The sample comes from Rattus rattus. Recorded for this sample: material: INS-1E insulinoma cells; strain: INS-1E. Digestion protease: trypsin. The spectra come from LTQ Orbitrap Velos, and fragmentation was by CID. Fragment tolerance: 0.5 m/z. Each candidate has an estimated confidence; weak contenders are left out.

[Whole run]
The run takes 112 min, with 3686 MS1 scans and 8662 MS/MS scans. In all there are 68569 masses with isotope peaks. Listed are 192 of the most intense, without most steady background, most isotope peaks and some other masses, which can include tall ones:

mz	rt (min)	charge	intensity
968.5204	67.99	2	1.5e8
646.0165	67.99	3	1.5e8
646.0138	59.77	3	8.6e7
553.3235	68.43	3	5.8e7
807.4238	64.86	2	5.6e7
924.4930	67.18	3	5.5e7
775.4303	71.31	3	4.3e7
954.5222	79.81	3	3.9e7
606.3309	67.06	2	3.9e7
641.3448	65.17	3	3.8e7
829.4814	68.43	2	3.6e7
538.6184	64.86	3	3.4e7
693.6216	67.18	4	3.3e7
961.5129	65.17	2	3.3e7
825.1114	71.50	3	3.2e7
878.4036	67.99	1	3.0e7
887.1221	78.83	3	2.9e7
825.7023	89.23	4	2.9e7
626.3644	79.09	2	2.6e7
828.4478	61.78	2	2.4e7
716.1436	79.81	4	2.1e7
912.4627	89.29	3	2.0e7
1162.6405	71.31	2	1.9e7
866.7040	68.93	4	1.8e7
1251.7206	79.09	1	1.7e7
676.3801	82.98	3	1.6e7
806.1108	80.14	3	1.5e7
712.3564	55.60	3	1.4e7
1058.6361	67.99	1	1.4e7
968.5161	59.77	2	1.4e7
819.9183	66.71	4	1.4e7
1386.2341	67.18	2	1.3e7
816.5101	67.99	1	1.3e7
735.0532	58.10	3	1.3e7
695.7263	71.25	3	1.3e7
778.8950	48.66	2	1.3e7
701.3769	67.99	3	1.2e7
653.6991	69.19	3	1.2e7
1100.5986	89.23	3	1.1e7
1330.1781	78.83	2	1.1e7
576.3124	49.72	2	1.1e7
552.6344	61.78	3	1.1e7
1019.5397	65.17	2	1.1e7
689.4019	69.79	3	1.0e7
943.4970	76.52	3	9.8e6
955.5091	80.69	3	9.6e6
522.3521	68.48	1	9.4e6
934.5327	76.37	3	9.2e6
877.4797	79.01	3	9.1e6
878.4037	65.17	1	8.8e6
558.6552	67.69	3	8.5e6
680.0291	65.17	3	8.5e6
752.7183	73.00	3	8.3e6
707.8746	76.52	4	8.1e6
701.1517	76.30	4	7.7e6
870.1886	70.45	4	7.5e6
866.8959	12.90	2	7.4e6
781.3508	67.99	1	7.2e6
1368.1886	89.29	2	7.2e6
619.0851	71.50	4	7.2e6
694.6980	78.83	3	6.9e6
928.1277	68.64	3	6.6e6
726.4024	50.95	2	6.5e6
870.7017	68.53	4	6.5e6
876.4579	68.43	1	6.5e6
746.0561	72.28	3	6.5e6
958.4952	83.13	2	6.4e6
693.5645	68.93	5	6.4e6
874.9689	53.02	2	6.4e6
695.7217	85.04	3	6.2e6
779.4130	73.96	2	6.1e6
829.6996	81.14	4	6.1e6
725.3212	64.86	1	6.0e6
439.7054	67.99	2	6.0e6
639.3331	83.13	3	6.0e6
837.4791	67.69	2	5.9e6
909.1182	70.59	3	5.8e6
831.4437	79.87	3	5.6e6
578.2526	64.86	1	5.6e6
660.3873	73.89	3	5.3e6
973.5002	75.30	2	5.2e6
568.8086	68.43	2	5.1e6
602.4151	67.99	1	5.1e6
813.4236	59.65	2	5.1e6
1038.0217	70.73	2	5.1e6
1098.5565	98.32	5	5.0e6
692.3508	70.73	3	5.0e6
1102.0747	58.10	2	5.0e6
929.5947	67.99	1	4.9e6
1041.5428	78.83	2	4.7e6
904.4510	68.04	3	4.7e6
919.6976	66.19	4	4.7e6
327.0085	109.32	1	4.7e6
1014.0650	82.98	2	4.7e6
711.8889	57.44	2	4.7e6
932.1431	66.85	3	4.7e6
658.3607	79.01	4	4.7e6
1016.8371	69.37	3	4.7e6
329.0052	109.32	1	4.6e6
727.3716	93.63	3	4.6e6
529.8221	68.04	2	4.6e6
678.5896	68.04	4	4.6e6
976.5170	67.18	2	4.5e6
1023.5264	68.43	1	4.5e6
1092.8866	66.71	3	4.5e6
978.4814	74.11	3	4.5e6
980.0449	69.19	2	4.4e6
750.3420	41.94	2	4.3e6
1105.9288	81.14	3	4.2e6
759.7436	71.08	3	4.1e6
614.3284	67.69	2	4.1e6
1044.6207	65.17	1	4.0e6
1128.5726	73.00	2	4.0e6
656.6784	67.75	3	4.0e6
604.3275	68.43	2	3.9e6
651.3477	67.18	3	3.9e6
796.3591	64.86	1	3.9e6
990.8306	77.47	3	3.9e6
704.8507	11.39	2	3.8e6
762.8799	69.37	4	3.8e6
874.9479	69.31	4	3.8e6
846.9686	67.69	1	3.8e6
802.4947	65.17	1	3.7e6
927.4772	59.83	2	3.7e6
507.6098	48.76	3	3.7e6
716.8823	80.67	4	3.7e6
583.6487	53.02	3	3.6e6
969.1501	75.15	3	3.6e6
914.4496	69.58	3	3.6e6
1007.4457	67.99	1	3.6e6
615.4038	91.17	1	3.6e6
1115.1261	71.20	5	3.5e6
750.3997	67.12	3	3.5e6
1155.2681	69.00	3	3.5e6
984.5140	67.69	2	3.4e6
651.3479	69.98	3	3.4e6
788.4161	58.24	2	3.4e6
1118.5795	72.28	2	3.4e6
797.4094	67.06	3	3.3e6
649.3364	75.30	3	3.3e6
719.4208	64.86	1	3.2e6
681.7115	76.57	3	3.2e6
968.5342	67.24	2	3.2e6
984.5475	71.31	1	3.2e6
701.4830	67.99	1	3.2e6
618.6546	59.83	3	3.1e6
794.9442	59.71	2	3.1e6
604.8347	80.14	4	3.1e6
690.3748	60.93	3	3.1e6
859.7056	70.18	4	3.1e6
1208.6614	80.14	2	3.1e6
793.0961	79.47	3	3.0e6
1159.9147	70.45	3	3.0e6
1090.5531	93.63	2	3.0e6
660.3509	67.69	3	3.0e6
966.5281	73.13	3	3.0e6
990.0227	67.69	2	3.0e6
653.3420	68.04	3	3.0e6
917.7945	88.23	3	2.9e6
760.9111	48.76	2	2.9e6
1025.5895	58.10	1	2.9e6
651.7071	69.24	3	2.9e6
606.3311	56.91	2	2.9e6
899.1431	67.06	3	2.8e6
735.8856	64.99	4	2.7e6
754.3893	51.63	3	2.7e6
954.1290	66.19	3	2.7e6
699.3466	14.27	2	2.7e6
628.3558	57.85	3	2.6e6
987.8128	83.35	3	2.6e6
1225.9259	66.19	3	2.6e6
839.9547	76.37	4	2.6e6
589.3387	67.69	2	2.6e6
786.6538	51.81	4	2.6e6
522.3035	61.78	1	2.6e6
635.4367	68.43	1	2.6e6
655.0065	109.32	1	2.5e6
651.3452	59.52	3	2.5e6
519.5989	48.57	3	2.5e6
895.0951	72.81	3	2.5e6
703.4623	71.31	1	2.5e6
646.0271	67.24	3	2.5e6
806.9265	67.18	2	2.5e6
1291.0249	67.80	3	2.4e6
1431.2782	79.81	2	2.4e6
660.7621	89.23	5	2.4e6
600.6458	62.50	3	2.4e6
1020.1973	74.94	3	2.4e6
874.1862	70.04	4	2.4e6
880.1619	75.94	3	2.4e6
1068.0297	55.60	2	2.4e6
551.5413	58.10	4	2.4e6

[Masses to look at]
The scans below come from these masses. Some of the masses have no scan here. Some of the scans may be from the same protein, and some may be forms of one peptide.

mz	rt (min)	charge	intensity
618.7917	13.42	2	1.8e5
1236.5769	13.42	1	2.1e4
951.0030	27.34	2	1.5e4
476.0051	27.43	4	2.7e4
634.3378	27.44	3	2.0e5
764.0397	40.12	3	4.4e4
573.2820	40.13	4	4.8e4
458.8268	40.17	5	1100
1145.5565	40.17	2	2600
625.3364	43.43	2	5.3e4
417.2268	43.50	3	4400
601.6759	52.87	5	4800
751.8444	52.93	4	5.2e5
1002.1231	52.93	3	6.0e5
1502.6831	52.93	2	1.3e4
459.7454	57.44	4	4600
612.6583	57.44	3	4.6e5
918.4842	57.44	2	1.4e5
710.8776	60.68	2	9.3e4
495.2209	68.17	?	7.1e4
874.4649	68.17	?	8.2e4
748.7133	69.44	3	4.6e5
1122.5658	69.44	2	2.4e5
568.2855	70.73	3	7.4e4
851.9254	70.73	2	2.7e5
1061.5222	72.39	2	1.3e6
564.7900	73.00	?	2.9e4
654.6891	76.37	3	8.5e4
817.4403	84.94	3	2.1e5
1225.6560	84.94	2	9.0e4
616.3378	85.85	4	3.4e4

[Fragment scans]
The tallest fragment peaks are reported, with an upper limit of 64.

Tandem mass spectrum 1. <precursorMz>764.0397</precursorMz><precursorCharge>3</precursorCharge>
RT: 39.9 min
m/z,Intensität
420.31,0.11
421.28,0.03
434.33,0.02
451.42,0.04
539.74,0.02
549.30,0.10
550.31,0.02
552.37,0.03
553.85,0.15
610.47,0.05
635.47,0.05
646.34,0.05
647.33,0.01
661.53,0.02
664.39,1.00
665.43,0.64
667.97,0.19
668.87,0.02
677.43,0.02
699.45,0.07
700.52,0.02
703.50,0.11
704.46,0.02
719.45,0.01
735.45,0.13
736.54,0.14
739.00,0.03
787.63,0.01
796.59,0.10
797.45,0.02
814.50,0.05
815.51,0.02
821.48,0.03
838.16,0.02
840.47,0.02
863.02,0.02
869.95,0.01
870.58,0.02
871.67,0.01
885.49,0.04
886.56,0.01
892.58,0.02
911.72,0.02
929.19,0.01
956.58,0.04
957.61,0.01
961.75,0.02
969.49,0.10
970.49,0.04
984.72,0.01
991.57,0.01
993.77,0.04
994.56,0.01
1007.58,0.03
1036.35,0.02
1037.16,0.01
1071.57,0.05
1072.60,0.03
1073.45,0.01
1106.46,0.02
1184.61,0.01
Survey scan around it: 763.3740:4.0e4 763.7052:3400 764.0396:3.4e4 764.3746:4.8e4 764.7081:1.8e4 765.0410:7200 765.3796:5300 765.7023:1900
Peptide call: [+304.2054]-EDQYEHLDAADM[+15.9949]TK[+304.2054] - 99%
Protein: Heat shock 70 kDa protein 4 (Hspa4, O88600, Rattus norvegicus)
Peaks accounted for: y(1) at 451.42, b(2) at 549.30, b(2) isotope at 550.31, y(2) at 552.37, b(6)^2 at 553.85, b(7)^2 at 610.47, b(8)^2 at 667.97, b(3) at 677.43, y(3) at 699.45, y(3) isotope at 700.52, b(9)^2 at 703.50, b(10)^2 at 739.00, b(11)^2 at 796.59, y(4) at 814.50, y(4) isotope at 815.51, b(4) at 840.47, y(5) at 885.49, y(5) isotope at 886.56, y(6) at 956.58, y(6) isotope at 957.61, b(5) at 969.49, b(5) isotope at 970.49, y(7) at 1071.57, y(7) isotope at 1072.60, b(6) at 1106.46, y(8) at 1184.61

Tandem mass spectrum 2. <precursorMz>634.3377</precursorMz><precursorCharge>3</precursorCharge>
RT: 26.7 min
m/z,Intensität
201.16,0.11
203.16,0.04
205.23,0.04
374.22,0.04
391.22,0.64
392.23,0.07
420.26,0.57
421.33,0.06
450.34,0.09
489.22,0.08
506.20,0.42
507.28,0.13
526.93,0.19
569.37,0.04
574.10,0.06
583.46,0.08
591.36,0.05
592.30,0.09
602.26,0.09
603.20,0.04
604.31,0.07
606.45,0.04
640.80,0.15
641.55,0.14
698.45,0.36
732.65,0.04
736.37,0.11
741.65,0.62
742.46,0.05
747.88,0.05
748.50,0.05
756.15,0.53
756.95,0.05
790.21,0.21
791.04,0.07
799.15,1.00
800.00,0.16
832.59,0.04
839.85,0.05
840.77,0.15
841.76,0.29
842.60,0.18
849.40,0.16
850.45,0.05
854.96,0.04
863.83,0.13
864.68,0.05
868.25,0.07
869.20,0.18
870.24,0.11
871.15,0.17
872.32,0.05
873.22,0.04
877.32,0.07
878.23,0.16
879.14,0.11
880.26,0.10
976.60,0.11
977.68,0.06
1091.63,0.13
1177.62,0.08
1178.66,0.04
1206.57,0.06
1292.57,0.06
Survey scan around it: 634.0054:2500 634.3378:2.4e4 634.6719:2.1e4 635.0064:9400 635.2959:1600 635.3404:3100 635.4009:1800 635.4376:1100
Peptide call: [+304.2054]-DSIK[+304.2054]LDDDSER - 99%
Protein: Cullin-associated NEDD8-dissociated protein 1 (Cand1, P97536, Rattus norvegicus)
Peaks accounted for: y(3)-17 at 374.22, y(3) at 391.22, b(1) at 420.26, b(1) isotope at 421.33, y(4)-17 or b(2)-18 at 489.22, y(4) at 506.20, b(4)^2 at 526.93, b(5)^2 at 583.46, a(3) at 592.30, b(3)-18 at 602.26, b(3)-18 isotope at 603.20, y(5)-17 at 604.31, b(6)^2 at 640.80, y(8)^2 at 641.55, y(6) at 736.37, y(10)^2 at 741.65, b(8)^2 at 756.15, b(9)^2 at 799.15, y(7) at 849.40, y(7) isotope at 850.45, b(10)-18^2 at 854.96, b(10)^2 at 863.83

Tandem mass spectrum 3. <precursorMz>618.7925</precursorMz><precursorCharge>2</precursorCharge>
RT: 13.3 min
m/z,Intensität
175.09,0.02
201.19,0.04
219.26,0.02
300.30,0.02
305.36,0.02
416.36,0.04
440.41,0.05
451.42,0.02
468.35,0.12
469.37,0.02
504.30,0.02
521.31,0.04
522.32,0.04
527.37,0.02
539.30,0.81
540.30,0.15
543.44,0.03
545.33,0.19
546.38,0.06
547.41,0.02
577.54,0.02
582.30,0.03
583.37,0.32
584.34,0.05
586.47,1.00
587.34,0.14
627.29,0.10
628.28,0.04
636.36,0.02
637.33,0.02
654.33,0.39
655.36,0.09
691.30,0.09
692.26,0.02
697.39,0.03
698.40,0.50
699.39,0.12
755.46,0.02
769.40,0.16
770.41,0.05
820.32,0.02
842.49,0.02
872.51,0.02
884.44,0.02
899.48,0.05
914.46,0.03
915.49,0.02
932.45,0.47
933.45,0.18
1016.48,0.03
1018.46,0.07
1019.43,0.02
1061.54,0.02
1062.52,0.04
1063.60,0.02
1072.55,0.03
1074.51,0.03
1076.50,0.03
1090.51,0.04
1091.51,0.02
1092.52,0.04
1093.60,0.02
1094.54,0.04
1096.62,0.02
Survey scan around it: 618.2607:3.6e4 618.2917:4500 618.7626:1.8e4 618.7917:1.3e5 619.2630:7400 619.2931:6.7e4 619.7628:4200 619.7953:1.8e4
Peptide call: [+304.2054]-YDN[+0.9840]GSGYR - 99%
Protein: ATP-dependent RNA helicase A (Dhx9, A0A8I6ABZ7, Rattus norvegicus)
Peaks accounted for: y(1) at 175.09, a(1) at 440.41, b(1) at 468.35, b(1) isotope at 469.37, y(5)-18 at 521.31, y(5)-17 at 522.32, y(5) at 539.30, y(5) isotope at 540.30, b(2) at 583.37, b(2) isotope at 584.34, y(6)-18 at 636.36, y(6) at 654.33, y(6) isotope at 655.36, b(3) at 698.40, b(3) isotope at 699.39, b(4) at 755.46, y(7) at 769.40, y(7) isotope at 770.41, b(5) at 842.49, b(6) at 899.48, b(7) at 1062.52, b(7) isotope at 1063.60

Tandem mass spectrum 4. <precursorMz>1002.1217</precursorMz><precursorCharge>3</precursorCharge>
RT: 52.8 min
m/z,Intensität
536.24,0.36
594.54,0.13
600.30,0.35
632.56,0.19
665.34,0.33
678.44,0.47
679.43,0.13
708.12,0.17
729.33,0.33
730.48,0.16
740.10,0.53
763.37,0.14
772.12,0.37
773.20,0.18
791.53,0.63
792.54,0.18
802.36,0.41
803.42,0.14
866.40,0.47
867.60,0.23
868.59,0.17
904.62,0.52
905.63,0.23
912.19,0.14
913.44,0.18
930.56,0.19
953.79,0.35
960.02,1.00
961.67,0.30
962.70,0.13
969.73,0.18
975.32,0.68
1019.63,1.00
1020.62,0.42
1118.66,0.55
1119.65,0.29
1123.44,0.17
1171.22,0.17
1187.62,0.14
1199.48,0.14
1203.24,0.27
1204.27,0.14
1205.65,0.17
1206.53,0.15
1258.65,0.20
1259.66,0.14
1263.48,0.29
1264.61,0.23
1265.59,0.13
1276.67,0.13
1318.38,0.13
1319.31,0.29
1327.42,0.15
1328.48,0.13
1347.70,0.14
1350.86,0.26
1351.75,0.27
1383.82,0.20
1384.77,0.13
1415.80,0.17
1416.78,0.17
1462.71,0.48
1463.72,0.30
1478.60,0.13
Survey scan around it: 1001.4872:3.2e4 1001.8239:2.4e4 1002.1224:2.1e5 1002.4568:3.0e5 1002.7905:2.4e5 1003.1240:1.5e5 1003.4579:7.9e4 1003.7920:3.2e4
Peptide call: [+304.2054]-TASNIIDVSAADSQGM[+15.9949]EQHEYM[+15.9949]DR - 99%
Protein: Ragulator complex protein LAMTOR1 (Lamtor1, Q6P791, Rattus norvegicus)
Peaks accounted for: a(3) at 536.24, y(4) at 600.30, b(4) at 678.44, b(4) isotope at 679.43, y(5) at 729.33, y(5) isotope at 730.48, y(12)^2 at 772.12, b(5) at 791.53, b(5) isotope at 792.54, y(6) at 866.40, b(6) at 904.62, b(6) isotope at 905.63, b(7) at 1019.63, b(7) isotope at 1020.62, b(8) at 1118.66, b(8) isotope at 1119.65, y(8) at 1123.44, b(9)-18 at 1187.62, b(20)^2 at 1203.24, b(9) at 1205.65, b(9) isotope at 1206.53, b(10) at 1276.67, y(10) at 1327.42, y(10) isotope at 1328.48, b(11) at 1347.70, b(23)^2 at 1415.80, b(12) at 1462.71, b(12) isotope at 1463.72

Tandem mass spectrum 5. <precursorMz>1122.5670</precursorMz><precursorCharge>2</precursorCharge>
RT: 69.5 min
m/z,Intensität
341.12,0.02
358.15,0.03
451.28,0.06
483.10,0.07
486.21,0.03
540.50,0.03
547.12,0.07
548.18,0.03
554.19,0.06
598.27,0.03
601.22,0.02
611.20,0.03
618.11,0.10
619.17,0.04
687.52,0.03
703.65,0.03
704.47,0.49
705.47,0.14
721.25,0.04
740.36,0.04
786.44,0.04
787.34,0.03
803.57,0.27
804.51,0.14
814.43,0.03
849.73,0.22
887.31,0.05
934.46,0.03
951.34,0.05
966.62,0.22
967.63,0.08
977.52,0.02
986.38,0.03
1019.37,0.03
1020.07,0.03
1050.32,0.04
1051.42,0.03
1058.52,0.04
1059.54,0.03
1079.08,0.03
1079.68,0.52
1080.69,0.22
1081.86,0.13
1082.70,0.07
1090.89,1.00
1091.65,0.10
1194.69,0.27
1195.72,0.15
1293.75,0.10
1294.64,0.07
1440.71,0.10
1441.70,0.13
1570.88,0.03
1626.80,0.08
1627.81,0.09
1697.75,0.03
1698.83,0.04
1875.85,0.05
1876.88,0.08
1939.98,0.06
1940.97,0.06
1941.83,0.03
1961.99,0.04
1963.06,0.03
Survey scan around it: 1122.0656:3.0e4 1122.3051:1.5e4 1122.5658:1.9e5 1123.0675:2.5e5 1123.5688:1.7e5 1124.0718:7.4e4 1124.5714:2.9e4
Peptide call: [+42.0106]-M[+15.9949]QNDAGEFVDLYVPRK[+304.2054] - 99%
Protein: Small ribosomal subunit protein eS21 (Rps21, P05765, Rattus norvegicus)
Peaks accounted for: y(1) at 451.28, b(4) at 547.12, b(4) isotope at 548.18, b(5)-17 at 601.22, b(5) at 618.11, b(5) isotope at 619.17, y(3)-17 at 687.52, y(3) at 704.47, y(3) isotope at 705.47, y(4) at 803.57, y(4) isotope at 804.51, y(12)^2 at 849.73, b(8)-17 at 934.46, b(8) at 951.34, y(5) at 966.62, y(5) isotope at 967.63, b(9) at 1050.32, b(9) isotope at 1051.42, y(6) at 1079.68, y(6) isotope at 1080.69, y(7) at 1194.69, y(7) isotope at 1195.72, y(8) at 1293.75, y(8) isotope at 1294.64, y(9) at 1440.71, b(12) at 1441.70, y(11) at 1626.80, y(11) isotope at 1627.81

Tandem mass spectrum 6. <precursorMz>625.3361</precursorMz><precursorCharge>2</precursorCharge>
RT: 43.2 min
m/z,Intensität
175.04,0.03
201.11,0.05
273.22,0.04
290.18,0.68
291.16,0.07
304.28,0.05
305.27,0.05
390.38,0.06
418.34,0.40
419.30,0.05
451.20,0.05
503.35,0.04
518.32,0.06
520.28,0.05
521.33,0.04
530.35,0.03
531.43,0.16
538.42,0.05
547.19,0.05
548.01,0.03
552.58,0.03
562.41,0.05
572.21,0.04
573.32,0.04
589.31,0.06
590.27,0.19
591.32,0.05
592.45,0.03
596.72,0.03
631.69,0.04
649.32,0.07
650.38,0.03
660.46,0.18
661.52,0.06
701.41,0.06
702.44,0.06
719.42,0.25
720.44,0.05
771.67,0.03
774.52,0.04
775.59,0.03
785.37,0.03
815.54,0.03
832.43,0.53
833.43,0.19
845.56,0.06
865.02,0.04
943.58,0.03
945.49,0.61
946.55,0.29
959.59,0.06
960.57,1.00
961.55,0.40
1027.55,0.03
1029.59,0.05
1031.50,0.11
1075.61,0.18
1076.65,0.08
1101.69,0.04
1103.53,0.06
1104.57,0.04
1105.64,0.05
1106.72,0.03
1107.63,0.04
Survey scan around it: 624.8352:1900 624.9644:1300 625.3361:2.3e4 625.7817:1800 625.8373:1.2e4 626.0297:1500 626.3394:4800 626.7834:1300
Peptide call: [+304.2054]-LLENADDR - 99%
Protein: Ephexin-1 (Ngef, Q5BKC9, Rattus norvegicus)
Peaks accounted for: y(1) at 175.04, y(2)-17 at 273.22, y(2) at 290.18, a(1) at 390.38, b(1) at 418.34, b(1) isotope at 419.30, a(2) at 503.35, b(2) at 531.43, y(5)-18 at 572.21, y(5) at 590.27, y(5) isotope at 591.32, b(3) at 660.46, b(3) isotope at 661.52, y(6)-18 at 701.41, y(6) at 719.42, y(6) isotope at 720.44, b(4) at 774.52, y(7) at 832.43, y(7) isotope at 833.43, b(5) at 845.56, b(6)-17 at 943.58, b(6) at 960.57, b(6) isotope at 961.55, b(7) at 1075.61, b(7) isotope at 1076.65

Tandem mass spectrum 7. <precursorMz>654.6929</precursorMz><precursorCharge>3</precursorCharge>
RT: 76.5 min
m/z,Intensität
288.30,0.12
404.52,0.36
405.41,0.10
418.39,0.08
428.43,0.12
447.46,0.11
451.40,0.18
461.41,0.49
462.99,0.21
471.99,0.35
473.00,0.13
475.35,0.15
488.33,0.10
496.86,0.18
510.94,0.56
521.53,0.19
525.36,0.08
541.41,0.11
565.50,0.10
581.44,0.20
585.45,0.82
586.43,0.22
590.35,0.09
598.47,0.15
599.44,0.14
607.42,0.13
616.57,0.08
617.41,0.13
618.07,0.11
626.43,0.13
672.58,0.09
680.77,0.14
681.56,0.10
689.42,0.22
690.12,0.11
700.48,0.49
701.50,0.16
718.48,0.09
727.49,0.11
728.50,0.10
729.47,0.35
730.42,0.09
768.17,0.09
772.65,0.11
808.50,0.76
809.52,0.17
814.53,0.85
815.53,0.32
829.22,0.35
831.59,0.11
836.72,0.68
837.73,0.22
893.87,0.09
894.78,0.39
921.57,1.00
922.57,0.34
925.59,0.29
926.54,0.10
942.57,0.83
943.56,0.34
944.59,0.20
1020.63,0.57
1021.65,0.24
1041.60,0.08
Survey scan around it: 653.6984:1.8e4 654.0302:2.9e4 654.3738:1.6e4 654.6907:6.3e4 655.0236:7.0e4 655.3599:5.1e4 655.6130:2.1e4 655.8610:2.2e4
Peptide call: [+304.2054]-VADW[+31.9898]LVQNDPSLLR - 90%
Protein: Centrosomal protein 170B (Cep170b, D4A1G8, Rattus norvegicus)
Peaks accounted for: y(2) at 288.30, a(2) at 447.46, y(8)^2 at 471.99, b(2) at 475.35, y(4) at 488.33, y(9)^2 at 521.53, y(5) at 585.45, y(5) isotope at 586.43, b(3) at 590.35, b(9)^2 at 689.42, y(6) at 700.48, y(6) isotope at 701.50, b(11)-18^2 at 772.65, b(4) at 808.50, b(4) isotope at 809.52, y(7) at 814.53, y(7) isotope at 815.53, b(12)-18^2 at 829.22, b(13)^2 at 894.78, b(5) at 921.57, b(5) isotope at 922.57, y(8)-17 at 925.59, y(8)-17 isotope at 926.54, y(8) at 942.57, y(8) isotope at 943.56, b(6) at 1020.63, b(6) isotope at 1021.65, y(9) at 1041.60

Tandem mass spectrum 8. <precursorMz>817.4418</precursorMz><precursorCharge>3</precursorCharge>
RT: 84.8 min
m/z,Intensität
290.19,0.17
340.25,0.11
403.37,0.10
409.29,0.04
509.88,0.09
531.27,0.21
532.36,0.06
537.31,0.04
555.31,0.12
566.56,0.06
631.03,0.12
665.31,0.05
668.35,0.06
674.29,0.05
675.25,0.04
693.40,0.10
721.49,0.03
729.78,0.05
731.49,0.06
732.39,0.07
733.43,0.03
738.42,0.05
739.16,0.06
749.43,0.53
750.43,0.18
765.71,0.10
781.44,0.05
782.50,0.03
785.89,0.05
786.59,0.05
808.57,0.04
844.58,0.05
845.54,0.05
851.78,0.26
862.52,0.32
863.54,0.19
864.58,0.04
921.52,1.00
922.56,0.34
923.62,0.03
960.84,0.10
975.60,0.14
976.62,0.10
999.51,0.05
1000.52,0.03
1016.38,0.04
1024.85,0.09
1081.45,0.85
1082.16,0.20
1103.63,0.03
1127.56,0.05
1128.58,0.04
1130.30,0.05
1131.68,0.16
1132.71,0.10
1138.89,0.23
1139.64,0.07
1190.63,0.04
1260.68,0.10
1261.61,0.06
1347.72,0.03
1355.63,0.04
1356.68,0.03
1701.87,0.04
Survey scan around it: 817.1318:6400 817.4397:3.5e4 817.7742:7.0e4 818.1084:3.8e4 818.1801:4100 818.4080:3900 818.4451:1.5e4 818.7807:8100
Peptide call: [+304.2054]-TSTVDLPIESQLLW[+31.9898]QLDR - 90%
Protein: Heat shock 70 kDa protein 4 (Hspa4, O88600, Rattus norvegicus)
Peaks accounted for: y(2) at 290.19, y(3) at 403.37, b(7)^2 at 509.88, y(4) at 531.27, y(4) isotope at 532.36, b(9)^2 at 631.03, b(4) at 693.40, y(5)-17 at 732.39, y(5)-17 isotope at 733.43, b(11)^2 at 738.42, y(5) at 749.43, y(5) isotope at 750.43, y(12)^2 at 765.71, b(5) at 808.57, y(6)-17 at 845.54, b(13)^2 at 851.78, y(6) at 862.52, y(6) isotope at 863.54, b(6) at 921.52, b(6) isotope at 922.56, b(14)^2 at 960.84, y(7) at 975.60, y(7) isotope at 976.62, b(15)^2 at 1024.85, b(16)^2 at 1081.45, y(8) at 1103.63, b(8) at 1131.68, b(8) isotope at 1132.71, b(17)^2 at 1138.89, y(9) at 1190.63, b(9) at 1260.68, b(9) isotope at 1261.61, b(10) at 1347.72, b(13) at 1701.87

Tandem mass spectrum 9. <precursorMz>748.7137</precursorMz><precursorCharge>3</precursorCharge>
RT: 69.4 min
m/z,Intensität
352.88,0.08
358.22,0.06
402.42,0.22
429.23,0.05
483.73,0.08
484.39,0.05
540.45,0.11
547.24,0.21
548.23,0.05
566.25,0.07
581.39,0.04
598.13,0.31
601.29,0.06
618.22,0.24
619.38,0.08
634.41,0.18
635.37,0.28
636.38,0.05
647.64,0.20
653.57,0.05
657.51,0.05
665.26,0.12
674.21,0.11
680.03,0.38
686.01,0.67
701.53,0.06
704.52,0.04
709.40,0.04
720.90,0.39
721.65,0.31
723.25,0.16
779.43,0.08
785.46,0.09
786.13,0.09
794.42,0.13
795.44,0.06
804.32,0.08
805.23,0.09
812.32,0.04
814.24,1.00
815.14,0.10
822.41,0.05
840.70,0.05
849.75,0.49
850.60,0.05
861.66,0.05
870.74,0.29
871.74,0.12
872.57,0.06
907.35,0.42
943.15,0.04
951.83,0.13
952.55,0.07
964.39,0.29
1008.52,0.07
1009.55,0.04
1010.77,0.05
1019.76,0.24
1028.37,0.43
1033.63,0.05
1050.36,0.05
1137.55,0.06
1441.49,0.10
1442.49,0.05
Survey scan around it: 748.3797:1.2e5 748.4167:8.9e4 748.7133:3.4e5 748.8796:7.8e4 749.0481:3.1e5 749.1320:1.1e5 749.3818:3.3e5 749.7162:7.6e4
Same neutral mass as scan 5, in a different charge state and at about the same time. Shared peaks include that scan's b(4), b(5), b(9), b(12), y(3) and y(12)^2.
Peptide call: [+42.0106]-M[+15.9949]QNDAGEFVDLYVPRK[+304.2054] - 99%
Protein: Small ribosomal subunit protein eS21 (Rps21, P05765, Rattus norvegicus)
Peaks accounted for: y(3)^2 at 352.88, y(4)^2 at 402.42, y(6)^2 at 540.45, b(4) at 547.24, b(4) isotope at 548.23, y(7)^2 at 598.13, b(5)-17 at 601.29, b(5) at 618.22, b(5) isotope at 619.38, y(8)^2 at 647.64, y(15)^3 at 686.01, y(3) at 704.52, y(9)^2 at 720.90, y(10)^2 at 785.46, b(7) at 804.32, y(11)-18^2 at 805.23, y(11)^2 at 814.24, y(12)-18^2 at 840.70, y(12)^2 at 849.75, y(13)^2 at 907.35, y(14)^2 at 964.39, y(15)^2 at 1028.37, b(9) at 1050.36, b(12) at 1441.49, b(12) isotope at 1442.49

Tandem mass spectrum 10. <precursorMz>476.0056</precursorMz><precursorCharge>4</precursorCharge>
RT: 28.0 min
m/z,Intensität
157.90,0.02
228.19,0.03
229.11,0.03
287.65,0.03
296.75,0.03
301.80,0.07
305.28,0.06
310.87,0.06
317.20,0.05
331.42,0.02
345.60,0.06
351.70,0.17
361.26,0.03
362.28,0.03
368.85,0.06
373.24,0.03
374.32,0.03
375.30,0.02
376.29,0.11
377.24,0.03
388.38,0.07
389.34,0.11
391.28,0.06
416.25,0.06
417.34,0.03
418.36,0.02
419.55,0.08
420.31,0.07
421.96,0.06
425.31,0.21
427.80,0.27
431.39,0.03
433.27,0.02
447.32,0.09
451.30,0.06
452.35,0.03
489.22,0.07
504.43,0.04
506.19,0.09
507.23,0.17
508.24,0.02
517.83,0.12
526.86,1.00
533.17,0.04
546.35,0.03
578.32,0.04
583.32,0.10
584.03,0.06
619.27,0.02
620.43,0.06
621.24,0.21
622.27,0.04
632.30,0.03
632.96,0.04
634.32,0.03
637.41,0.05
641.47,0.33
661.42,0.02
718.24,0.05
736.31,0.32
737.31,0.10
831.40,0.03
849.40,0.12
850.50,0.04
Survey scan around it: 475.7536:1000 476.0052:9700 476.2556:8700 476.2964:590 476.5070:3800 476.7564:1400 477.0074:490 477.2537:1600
Same neutral mass as scan 2, at another charge. The peaks in common include that scan's b(4)^2, b(5)^2, y(3), y(4), y(6), y(7) and y(8)^2.
Peptide call: [+304.2054]-DSIK[+304.2054]LDDDSER - 99%
Protein: Cullin-associated NEDD8-dissociated protein 1 (Cand1, P97536, Rattus norvegicus)
Peaks accounted for: y(3)-18 at 373.24, y(3) at 391.28, y(7)^2 at 425.31, y(4) at 506.19, b(2) at 507.23, b(2) isotope at 508.24, b(4)-18^2 at 517.83, b(4)^2 at 526.86, b(5)^2 at 583.32, b(3) at 620.43, y(5) at 621.24, y(5) isotope at 622.27, y(8)^2 at 641.47, y(6) at 736.31, y(6) isotope at 737.31, y(7) at 849.40, y(7) isotope at 850.50

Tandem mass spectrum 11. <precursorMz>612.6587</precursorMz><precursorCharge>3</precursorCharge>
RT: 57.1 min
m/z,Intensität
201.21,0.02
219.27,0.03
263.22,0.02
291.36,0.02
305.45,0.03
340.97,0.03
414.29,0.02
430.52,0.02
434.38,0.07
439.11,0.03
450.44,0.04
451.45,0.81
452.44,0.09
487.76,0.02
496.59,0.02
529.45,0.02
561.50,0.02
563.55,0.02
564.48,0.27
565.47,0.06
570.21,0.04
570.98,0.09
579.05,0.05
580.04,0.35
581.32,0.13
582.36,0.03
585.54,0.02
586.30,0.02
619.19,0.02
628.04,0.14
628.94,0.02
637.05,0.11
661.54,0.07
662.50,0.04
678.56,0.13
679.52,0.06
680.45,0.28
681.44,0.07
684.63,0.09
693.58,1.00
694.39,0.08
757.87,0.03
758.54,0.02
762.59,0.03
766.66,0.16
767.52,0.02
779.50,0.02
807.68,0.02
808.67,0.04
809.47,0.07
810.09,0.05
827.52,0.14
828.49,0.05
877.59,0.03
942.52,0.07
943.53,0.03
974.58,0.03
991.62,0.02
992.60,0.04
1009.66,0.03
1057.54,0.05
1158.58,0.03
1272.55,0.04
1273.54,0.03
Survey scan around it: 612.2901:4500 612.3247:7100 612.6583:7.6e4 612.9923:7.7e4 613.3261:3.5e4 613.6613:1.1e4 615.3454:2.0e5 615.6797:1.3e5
Peptide call: [+304.2054]-EM[+15.9949]VFDDTNLK[+304.2054] - 99%
Protein: Tyrosine-protein phosphatase non-receptor type 1 (Ptpn1, P20417, Rattus norvegicus)
Peaks accounted for: y(1) at 451.45, y(1) isotope at 452.44, b(6)^2 at 529.45, y(2) at 564.48, y(2) isotope at 565.47, b(7)-18^2 at 570.98, y(7)^2 at 579.05, b(7)^2 at 580.04, b(2) at 581.32, b(2) isotope at 582.36, b(8)-18^2 at 628.04, b(8)^2 at 637.05, y(3)-17 at 661.54, y(3) at 678.56, y(3) isotope at 679.52, b(3) at 680.45, b(3) isotope at 681.44, b(9)-18^2 at 684.63, b(9)^2 at 693.58, y(4)-17 at 762.59, y(4) at 779.50, b(4)-18 at 809.47, b(4) at 827.52, b(4) isotope at 828.49, y(5)-17 at 877.59, b(5) at 942.52, b(5) isotope at 943.53, y(6)-17 at 992.60, y(6) at 1009.66, b(6) at 1057.54, b(7) at 1158.58, b(8) at 1272.55, b(8) isotope at 1273.54

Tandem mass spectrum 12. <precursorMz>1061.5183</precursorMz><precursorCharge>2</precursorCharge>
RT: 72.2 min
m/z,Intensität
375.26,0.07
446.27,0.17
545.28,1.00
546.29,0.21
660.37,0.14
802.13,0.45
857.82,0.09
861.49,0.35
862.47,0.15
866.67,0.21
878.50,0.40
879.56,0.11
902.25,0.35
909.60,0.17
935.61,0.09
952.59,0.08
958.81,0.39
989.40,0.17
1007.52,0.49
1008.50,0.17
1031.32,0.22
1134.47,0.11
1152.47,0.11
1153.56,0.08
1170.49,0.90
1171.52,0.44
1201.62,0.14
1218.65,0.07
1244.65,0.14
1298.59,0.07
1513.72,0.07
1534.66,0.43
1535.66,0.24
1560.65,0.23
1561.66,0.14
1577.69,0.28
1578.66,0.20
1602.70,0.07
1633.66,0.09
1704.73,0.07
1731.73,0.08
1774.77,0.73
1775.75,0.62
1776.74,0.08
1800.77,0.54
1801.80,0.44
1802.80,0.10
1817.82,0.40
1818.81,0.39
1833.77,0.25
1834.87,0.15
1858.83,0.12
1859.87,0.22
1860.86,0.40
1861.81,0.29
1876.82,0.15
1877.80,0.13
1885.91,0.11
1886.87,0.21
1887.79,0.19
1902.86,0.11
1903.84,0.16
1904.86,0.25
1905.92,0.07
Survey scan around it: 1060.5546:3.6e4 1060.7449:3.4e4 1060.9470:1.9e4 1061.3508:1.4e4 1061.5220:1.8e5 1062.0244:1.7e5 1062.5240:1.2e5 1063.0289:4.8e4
Peptide call: none found

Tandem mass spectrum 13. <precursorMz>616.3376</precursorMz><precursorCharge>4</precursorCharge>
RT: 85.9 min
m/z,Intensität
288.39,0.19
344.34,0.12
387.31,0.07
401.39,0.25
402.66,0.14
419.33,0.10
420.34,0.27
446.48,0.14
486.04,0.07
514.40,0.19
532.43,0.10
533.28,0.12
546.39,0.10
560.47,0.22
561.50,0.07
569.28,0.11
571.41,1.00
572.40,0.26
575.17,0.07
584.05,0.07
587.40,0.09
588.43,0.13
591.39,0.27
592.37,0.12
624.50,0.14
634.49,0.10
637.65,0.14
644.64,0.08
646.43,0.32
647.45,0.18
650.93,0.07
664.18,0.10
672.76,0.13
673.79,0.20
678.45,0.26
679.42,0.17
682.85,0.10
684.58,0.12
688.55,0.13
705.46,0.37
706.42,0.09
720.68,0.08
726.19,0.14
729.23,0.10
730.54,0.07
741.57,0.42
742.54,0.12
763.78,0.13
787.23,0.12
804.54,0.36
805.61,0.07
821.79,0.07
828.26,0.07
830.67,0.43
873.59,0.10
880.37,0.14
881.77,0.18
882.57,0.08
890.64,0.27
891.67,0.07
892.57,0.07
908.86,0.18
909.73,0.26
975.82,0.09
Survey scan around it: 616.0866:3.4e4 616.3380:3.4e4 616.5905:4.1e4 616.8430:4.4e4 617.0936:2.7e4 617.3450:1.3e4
Peptide call: [+304.2054]-NLNPEDIDQLITISGM[+15.9949]VIR at M+1 - 40%; something unlisted - 60%
Protein: DNA replication licensing factor MCM4 (Mcm4, A6JSR9, Rattus norvegicus), if the peptide is right
Peaks accounted for: y(2) at 288.39, y(3) at 387.31, b(1) at 419.33, b(2)-18 at 514.40, b(2) at 532.43, y(5) at 591.39, y(5) isotope at 592.37, b(3) at 646.43, y(6) at 678.45, b(10)^2 or y(13)-18^2 at 729.23, y(16)^2 at 908.86

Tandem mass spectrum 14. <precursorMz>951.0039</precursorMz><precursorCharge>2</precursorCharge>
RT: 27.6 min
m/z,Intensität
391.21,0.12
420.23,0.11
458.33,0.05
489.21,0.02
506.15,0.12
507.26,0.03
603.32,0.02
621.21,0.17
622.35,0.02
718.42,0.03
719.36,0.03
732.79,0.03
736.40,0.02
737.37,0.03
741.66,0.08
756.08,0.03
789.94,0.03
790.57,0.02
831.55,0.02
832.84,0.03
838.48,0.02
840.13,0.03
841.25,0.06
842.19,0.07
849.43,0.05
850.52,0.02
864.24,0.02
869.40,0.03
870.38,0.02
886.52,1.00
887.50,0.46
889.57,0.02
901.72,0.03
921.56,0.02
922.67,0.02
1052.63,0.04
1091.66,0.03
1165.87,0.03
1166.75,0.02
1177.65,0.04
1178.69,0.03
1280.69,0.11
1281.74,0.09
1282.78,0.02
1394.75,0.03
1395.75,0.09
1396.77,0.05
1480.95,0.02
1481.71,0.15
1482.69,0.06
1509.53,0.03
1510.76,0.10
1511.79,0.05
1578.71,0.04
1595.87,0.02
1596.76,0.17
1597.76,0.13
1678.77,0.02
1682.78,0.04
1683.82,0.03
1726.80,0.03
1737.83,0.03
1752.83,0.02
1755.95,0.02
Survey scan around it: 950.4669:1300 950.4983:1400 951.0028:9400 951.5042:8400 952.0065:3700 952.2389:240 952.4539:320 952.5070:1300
The same neutral mass as scan 10, at another charge and at about the same time. The peaks in common include scan 10's b(2), y(3), y(4), y(5) and y(7).
Peptide call: [+304.2054]-DSIK[+304.2054]LDDDSER - 99%
Protein: Cullin-associated NEDD8-dissociated protein 1 (Cand1, P97536, Rattus norvegicus)
Peaks accounted for: y(3) at 391.21, b(1) at 420.23, y(4) at 506.15, b(2) at 507.26, y(5) at 621.21, y(5) isotope at 622.35, y(10)^2 at 741.66, y(7) at 849.43, y(7) isotope at 850.52, b(4) at 1052.63, b(6) at 1280.69, y(9) at 1394.75, b(7) at 1395.75, b(7) isotope at 1396.77, y(10) at 1481.71, y(10) isotope at 1482.69, b(8) at 1510.76, b(8) isotope at 1511.79, b(10) at 1726.80

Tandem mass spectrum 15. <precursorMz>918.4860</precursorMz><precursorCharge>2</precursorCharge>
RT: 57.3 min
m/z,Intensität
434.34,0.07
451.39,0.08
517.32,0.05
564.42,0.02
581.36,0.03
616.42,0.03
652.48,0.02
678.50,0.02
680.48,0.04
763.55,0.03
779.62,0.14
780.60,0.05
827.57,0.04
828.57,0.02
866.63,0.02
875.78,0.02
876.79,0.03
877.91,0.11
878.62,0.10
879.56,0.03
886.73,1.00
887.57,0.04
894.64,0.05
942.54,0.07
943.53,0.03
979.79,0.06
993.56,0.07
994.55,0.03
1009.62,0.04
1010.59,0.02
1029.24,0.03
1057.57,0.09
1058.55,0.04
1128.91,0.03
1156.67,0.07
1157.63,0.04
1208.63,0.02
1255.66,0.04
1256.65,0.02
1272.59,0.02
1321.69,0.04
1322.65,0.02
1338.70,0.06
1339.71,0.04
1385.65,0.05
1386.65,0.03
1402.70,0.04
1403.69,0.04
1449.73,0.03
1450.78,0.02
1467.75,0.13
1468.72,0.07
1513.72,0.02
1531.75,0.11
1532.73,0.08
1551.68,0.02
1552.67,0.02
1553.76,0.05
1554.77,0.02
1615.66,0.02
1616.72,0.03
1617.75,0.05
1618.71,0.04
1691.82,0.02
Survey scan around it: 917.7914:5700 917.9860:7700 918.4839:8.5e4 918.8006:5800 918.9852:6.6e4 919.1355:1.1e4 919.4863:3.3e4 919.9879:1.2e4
The same neutral mass as scan 11, at another charge and at about the same time. Shared peaks include that scan's b(5), b(6), b(8), y(1), y(2), y(3), y(4) and y(6).
Peptide call: [+304.2054]-EM[+15.9949]VFDDTNLK[+304.2054] - 99%
Protein: Tyrosine-protein phosphatase non-receptor type 1 (Ptpn1, P20417, Rattus norvegicus)
Peaks accounted for: y(1) at 451.39, y(2) at 564.42, b(2) at 581.36, a(3) at 652.48, y(3) at 678.50, b(3) at 680.48, y(4) at 779.62, y(4) isotope at 780.60, b(4) at 827.57, b(4) isotope at 828.57, y(5) at 894.64, b(5) at 942.54, b(5) isotope at 943.53, y(6) at 1009.62, y(6) isotope at 1010.59, b(6) at 1057.57, b(6) isotope at 1058.55, y(7) at 1156.67, y(7) isotope at 1157.63, b(8)-17 at 1255.66, b(8)-17 isotope at 1256.65, b(8) at 1272.59, b(9) at 1385.65, b(9) isotope at 1386.65, y(9) at 1402.70, y(9) isotope at 1403.69

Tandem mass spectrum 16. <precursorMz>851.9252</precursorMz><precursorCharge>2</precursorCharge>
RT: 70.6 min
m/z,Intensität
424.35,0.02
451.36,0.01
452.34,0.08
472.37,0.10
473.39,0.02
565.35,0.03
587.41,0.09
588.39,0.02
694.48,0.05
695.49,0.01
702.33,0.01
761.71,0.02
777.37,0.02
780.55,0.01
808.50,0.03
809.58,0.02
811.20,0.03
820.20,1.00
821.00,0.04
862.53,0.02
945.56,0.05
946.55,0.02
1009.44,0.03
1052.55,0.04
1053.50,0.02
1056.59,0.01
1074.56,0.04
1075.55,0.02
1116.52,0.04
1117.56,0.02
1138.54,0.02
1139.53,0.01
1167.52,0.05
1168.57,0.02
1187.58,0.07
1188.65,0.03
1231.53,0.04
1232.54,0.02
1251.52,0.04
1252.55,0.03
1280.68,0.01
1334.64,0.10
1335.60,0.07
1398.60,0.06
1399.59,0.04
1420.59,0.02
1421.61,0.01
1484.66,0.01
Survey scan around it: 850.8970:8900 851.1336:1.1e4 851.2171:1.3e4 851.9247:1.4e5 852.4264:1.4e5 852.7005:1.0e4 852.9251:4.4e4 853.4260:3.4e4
Peptide call: [+304.2054]-FLEM[+15.9949]C[+57.0215]DDLLAR - 99%
Protein: Heat shock 70 kDa protein 4 (Hspa4, O88600, Rattus norvegicus)
Peaks accounted for: a(1) at 424.35, b(1) at 452.34, y(4) at 472.37, y(4) isotope at 473.39, b(2) at 565.35, y(5) at 587.41, y(5) isotope at 588.39, b(3) at 694.48, b(3) isotope at 695.49, y(8) at 1009.44, b(6) at 1116.52, b(6) isotope at 1117.56, y(9) at 1138.54, y(9) isotope at 1139.53, b(7) at 1231.53, b(7) isotope at 1232.54, y(10) at 1251.52, y(10) isotope at 1252.55

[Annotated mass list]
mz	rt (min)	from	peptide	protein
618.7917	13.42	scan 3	[+304.2054]-YDN[+0.9840]GSGYR	Dhx9
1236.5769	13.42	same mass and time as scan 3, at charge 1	[+304.2054]-YDN[+0.9840]GSGYR	Dhx9
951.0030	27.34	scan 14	[+304.2054]-DSIK[+304.2054]LDDDSER	Cand1
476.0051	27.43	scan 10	[+304.2054]-DSIK[+304.2054]LDDDSER	Cand1
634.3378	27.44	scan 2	[+304.2054]-DSIK[+304.2054]LDDDSER	Cand1
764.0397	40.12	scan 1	[+304.2054]-EDQYEHLDAADM[+15.9949]TK[+304.2054]	Hspa4
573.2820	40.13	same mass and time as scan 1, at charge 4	[+304.2054]-EDQYEHLDAADM[+15.9949]TK[+304.2054]	Hspa4
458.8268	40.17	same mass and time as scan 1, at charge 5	[+304.2054]-EDQYEHLDAADM[+15.9949]TK[+304.2054]	Hspa4
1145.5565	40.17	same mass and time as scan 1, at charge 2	[+304.2054]-EDQYEHLDAADM[+15.9949]TK[+304.2054]	Hspa4
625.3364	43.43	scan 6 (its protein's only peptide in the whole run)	[+304.2054]-LLENADDR	Ngef (rests on one peptide)
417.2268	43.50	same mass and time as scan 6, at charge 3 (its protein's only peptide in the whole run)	[+304.2054]-LLENADDR	Ngef (rests on one peptide)
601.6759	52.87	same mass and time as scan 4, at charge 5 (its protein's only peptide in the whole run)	[+304.2054]-TASNIIDVSAADSQGM[+15.9949]EQHEYM[+15.9949]DR	Lamtor1 (rests on one peptide)
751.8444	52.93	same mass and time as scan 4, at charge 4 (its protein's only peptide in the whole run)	[+304.2054]-TASNIIDVSAADSQGM[+15.9949]EQHEYM[+15.9949]DR	Lamtor1 (rests on one peptide)
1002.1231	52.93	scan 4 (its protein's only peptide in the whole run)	[+304.2054]-TASNIIDVSAADSQGM[+15.9949]EQHEYM[+15.9949]DR	Lamtor1 (rests on one peptide)
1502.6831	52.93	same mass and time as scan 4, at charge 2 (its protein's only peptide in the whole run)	[+304.2054]-TASNIIDVSAADSQGM[+15.9949]EQHEYM[+15.9949]DR	Lamtor1 (rests on one peptide)
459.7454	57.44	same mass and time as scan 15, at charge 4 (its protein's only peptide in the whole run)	[+304.2054]-EM[+15.9949]VFDDTNLK[+304.2054]	Ptpn1 (rests on one peptide)
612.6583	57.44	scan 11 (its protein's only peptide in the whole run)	[+304.2054]-EM[+15.9949]VFDDTNLK[+304.2054]	Ptpn1 (rests on one peptide)
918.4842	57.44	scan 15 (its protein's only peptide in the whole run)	[+304.2054]-EM[+15.9949]VFDDTNLK[+304.2054]	Ptpn1 (rests on one peptide)
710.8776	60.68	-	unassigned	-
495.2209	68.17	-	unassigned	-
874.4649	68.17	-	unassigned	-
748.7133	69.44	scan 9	[+42.0106]-M[+15.9949]QNDAGEFVDLYVPRK[+304.2054]	Rps21
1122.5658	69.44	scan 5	[+42.0106]-M[+15.9949]QNDAGEFVDLYVPRK[+304.2054]	Rps21
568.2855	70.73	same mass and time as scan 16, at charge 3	[+304.2054]-FLEM[+15.9949]C[+57.0215]DDLLAR	Hspa4
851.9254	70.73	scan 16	[+304.2054]-FLEM[+15.9949]C[+57.0215]DDLLAR	Hspa4
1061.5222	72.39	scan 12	unassigned	-
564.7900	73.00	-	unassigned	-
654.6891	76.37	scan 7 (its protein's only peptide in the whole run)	[+304.2054]-VADW[+31.9898]LVQNDPSLLR	Cep170b (rests on one peptide)
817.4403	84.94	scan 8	[+304.2054]-TSTVDLPIESQLLW[+31.9898]QLDR	Hspa4
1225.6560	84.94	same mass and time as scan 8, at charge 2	[+304.2054]-TSTVDLPIESQLLW[+31.9898]QLDR	Hspa4
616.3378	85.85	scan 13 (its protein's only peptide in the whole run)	[+304.2054]-NLNPEDIDQLITISGM[+15.9949]VIR at M+1 (only a guess)	Mcm4, if the peptide is right (rests on one peptide)

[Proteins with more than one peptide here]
- Scans 1, 8 and 16: 3 peptides of Heat shock 70 kDa protein 4 (Hspa4, O88600, Rattus norvegicus). These scans cover residues 306-316, 574-591 and 720-733 of its 840 residues.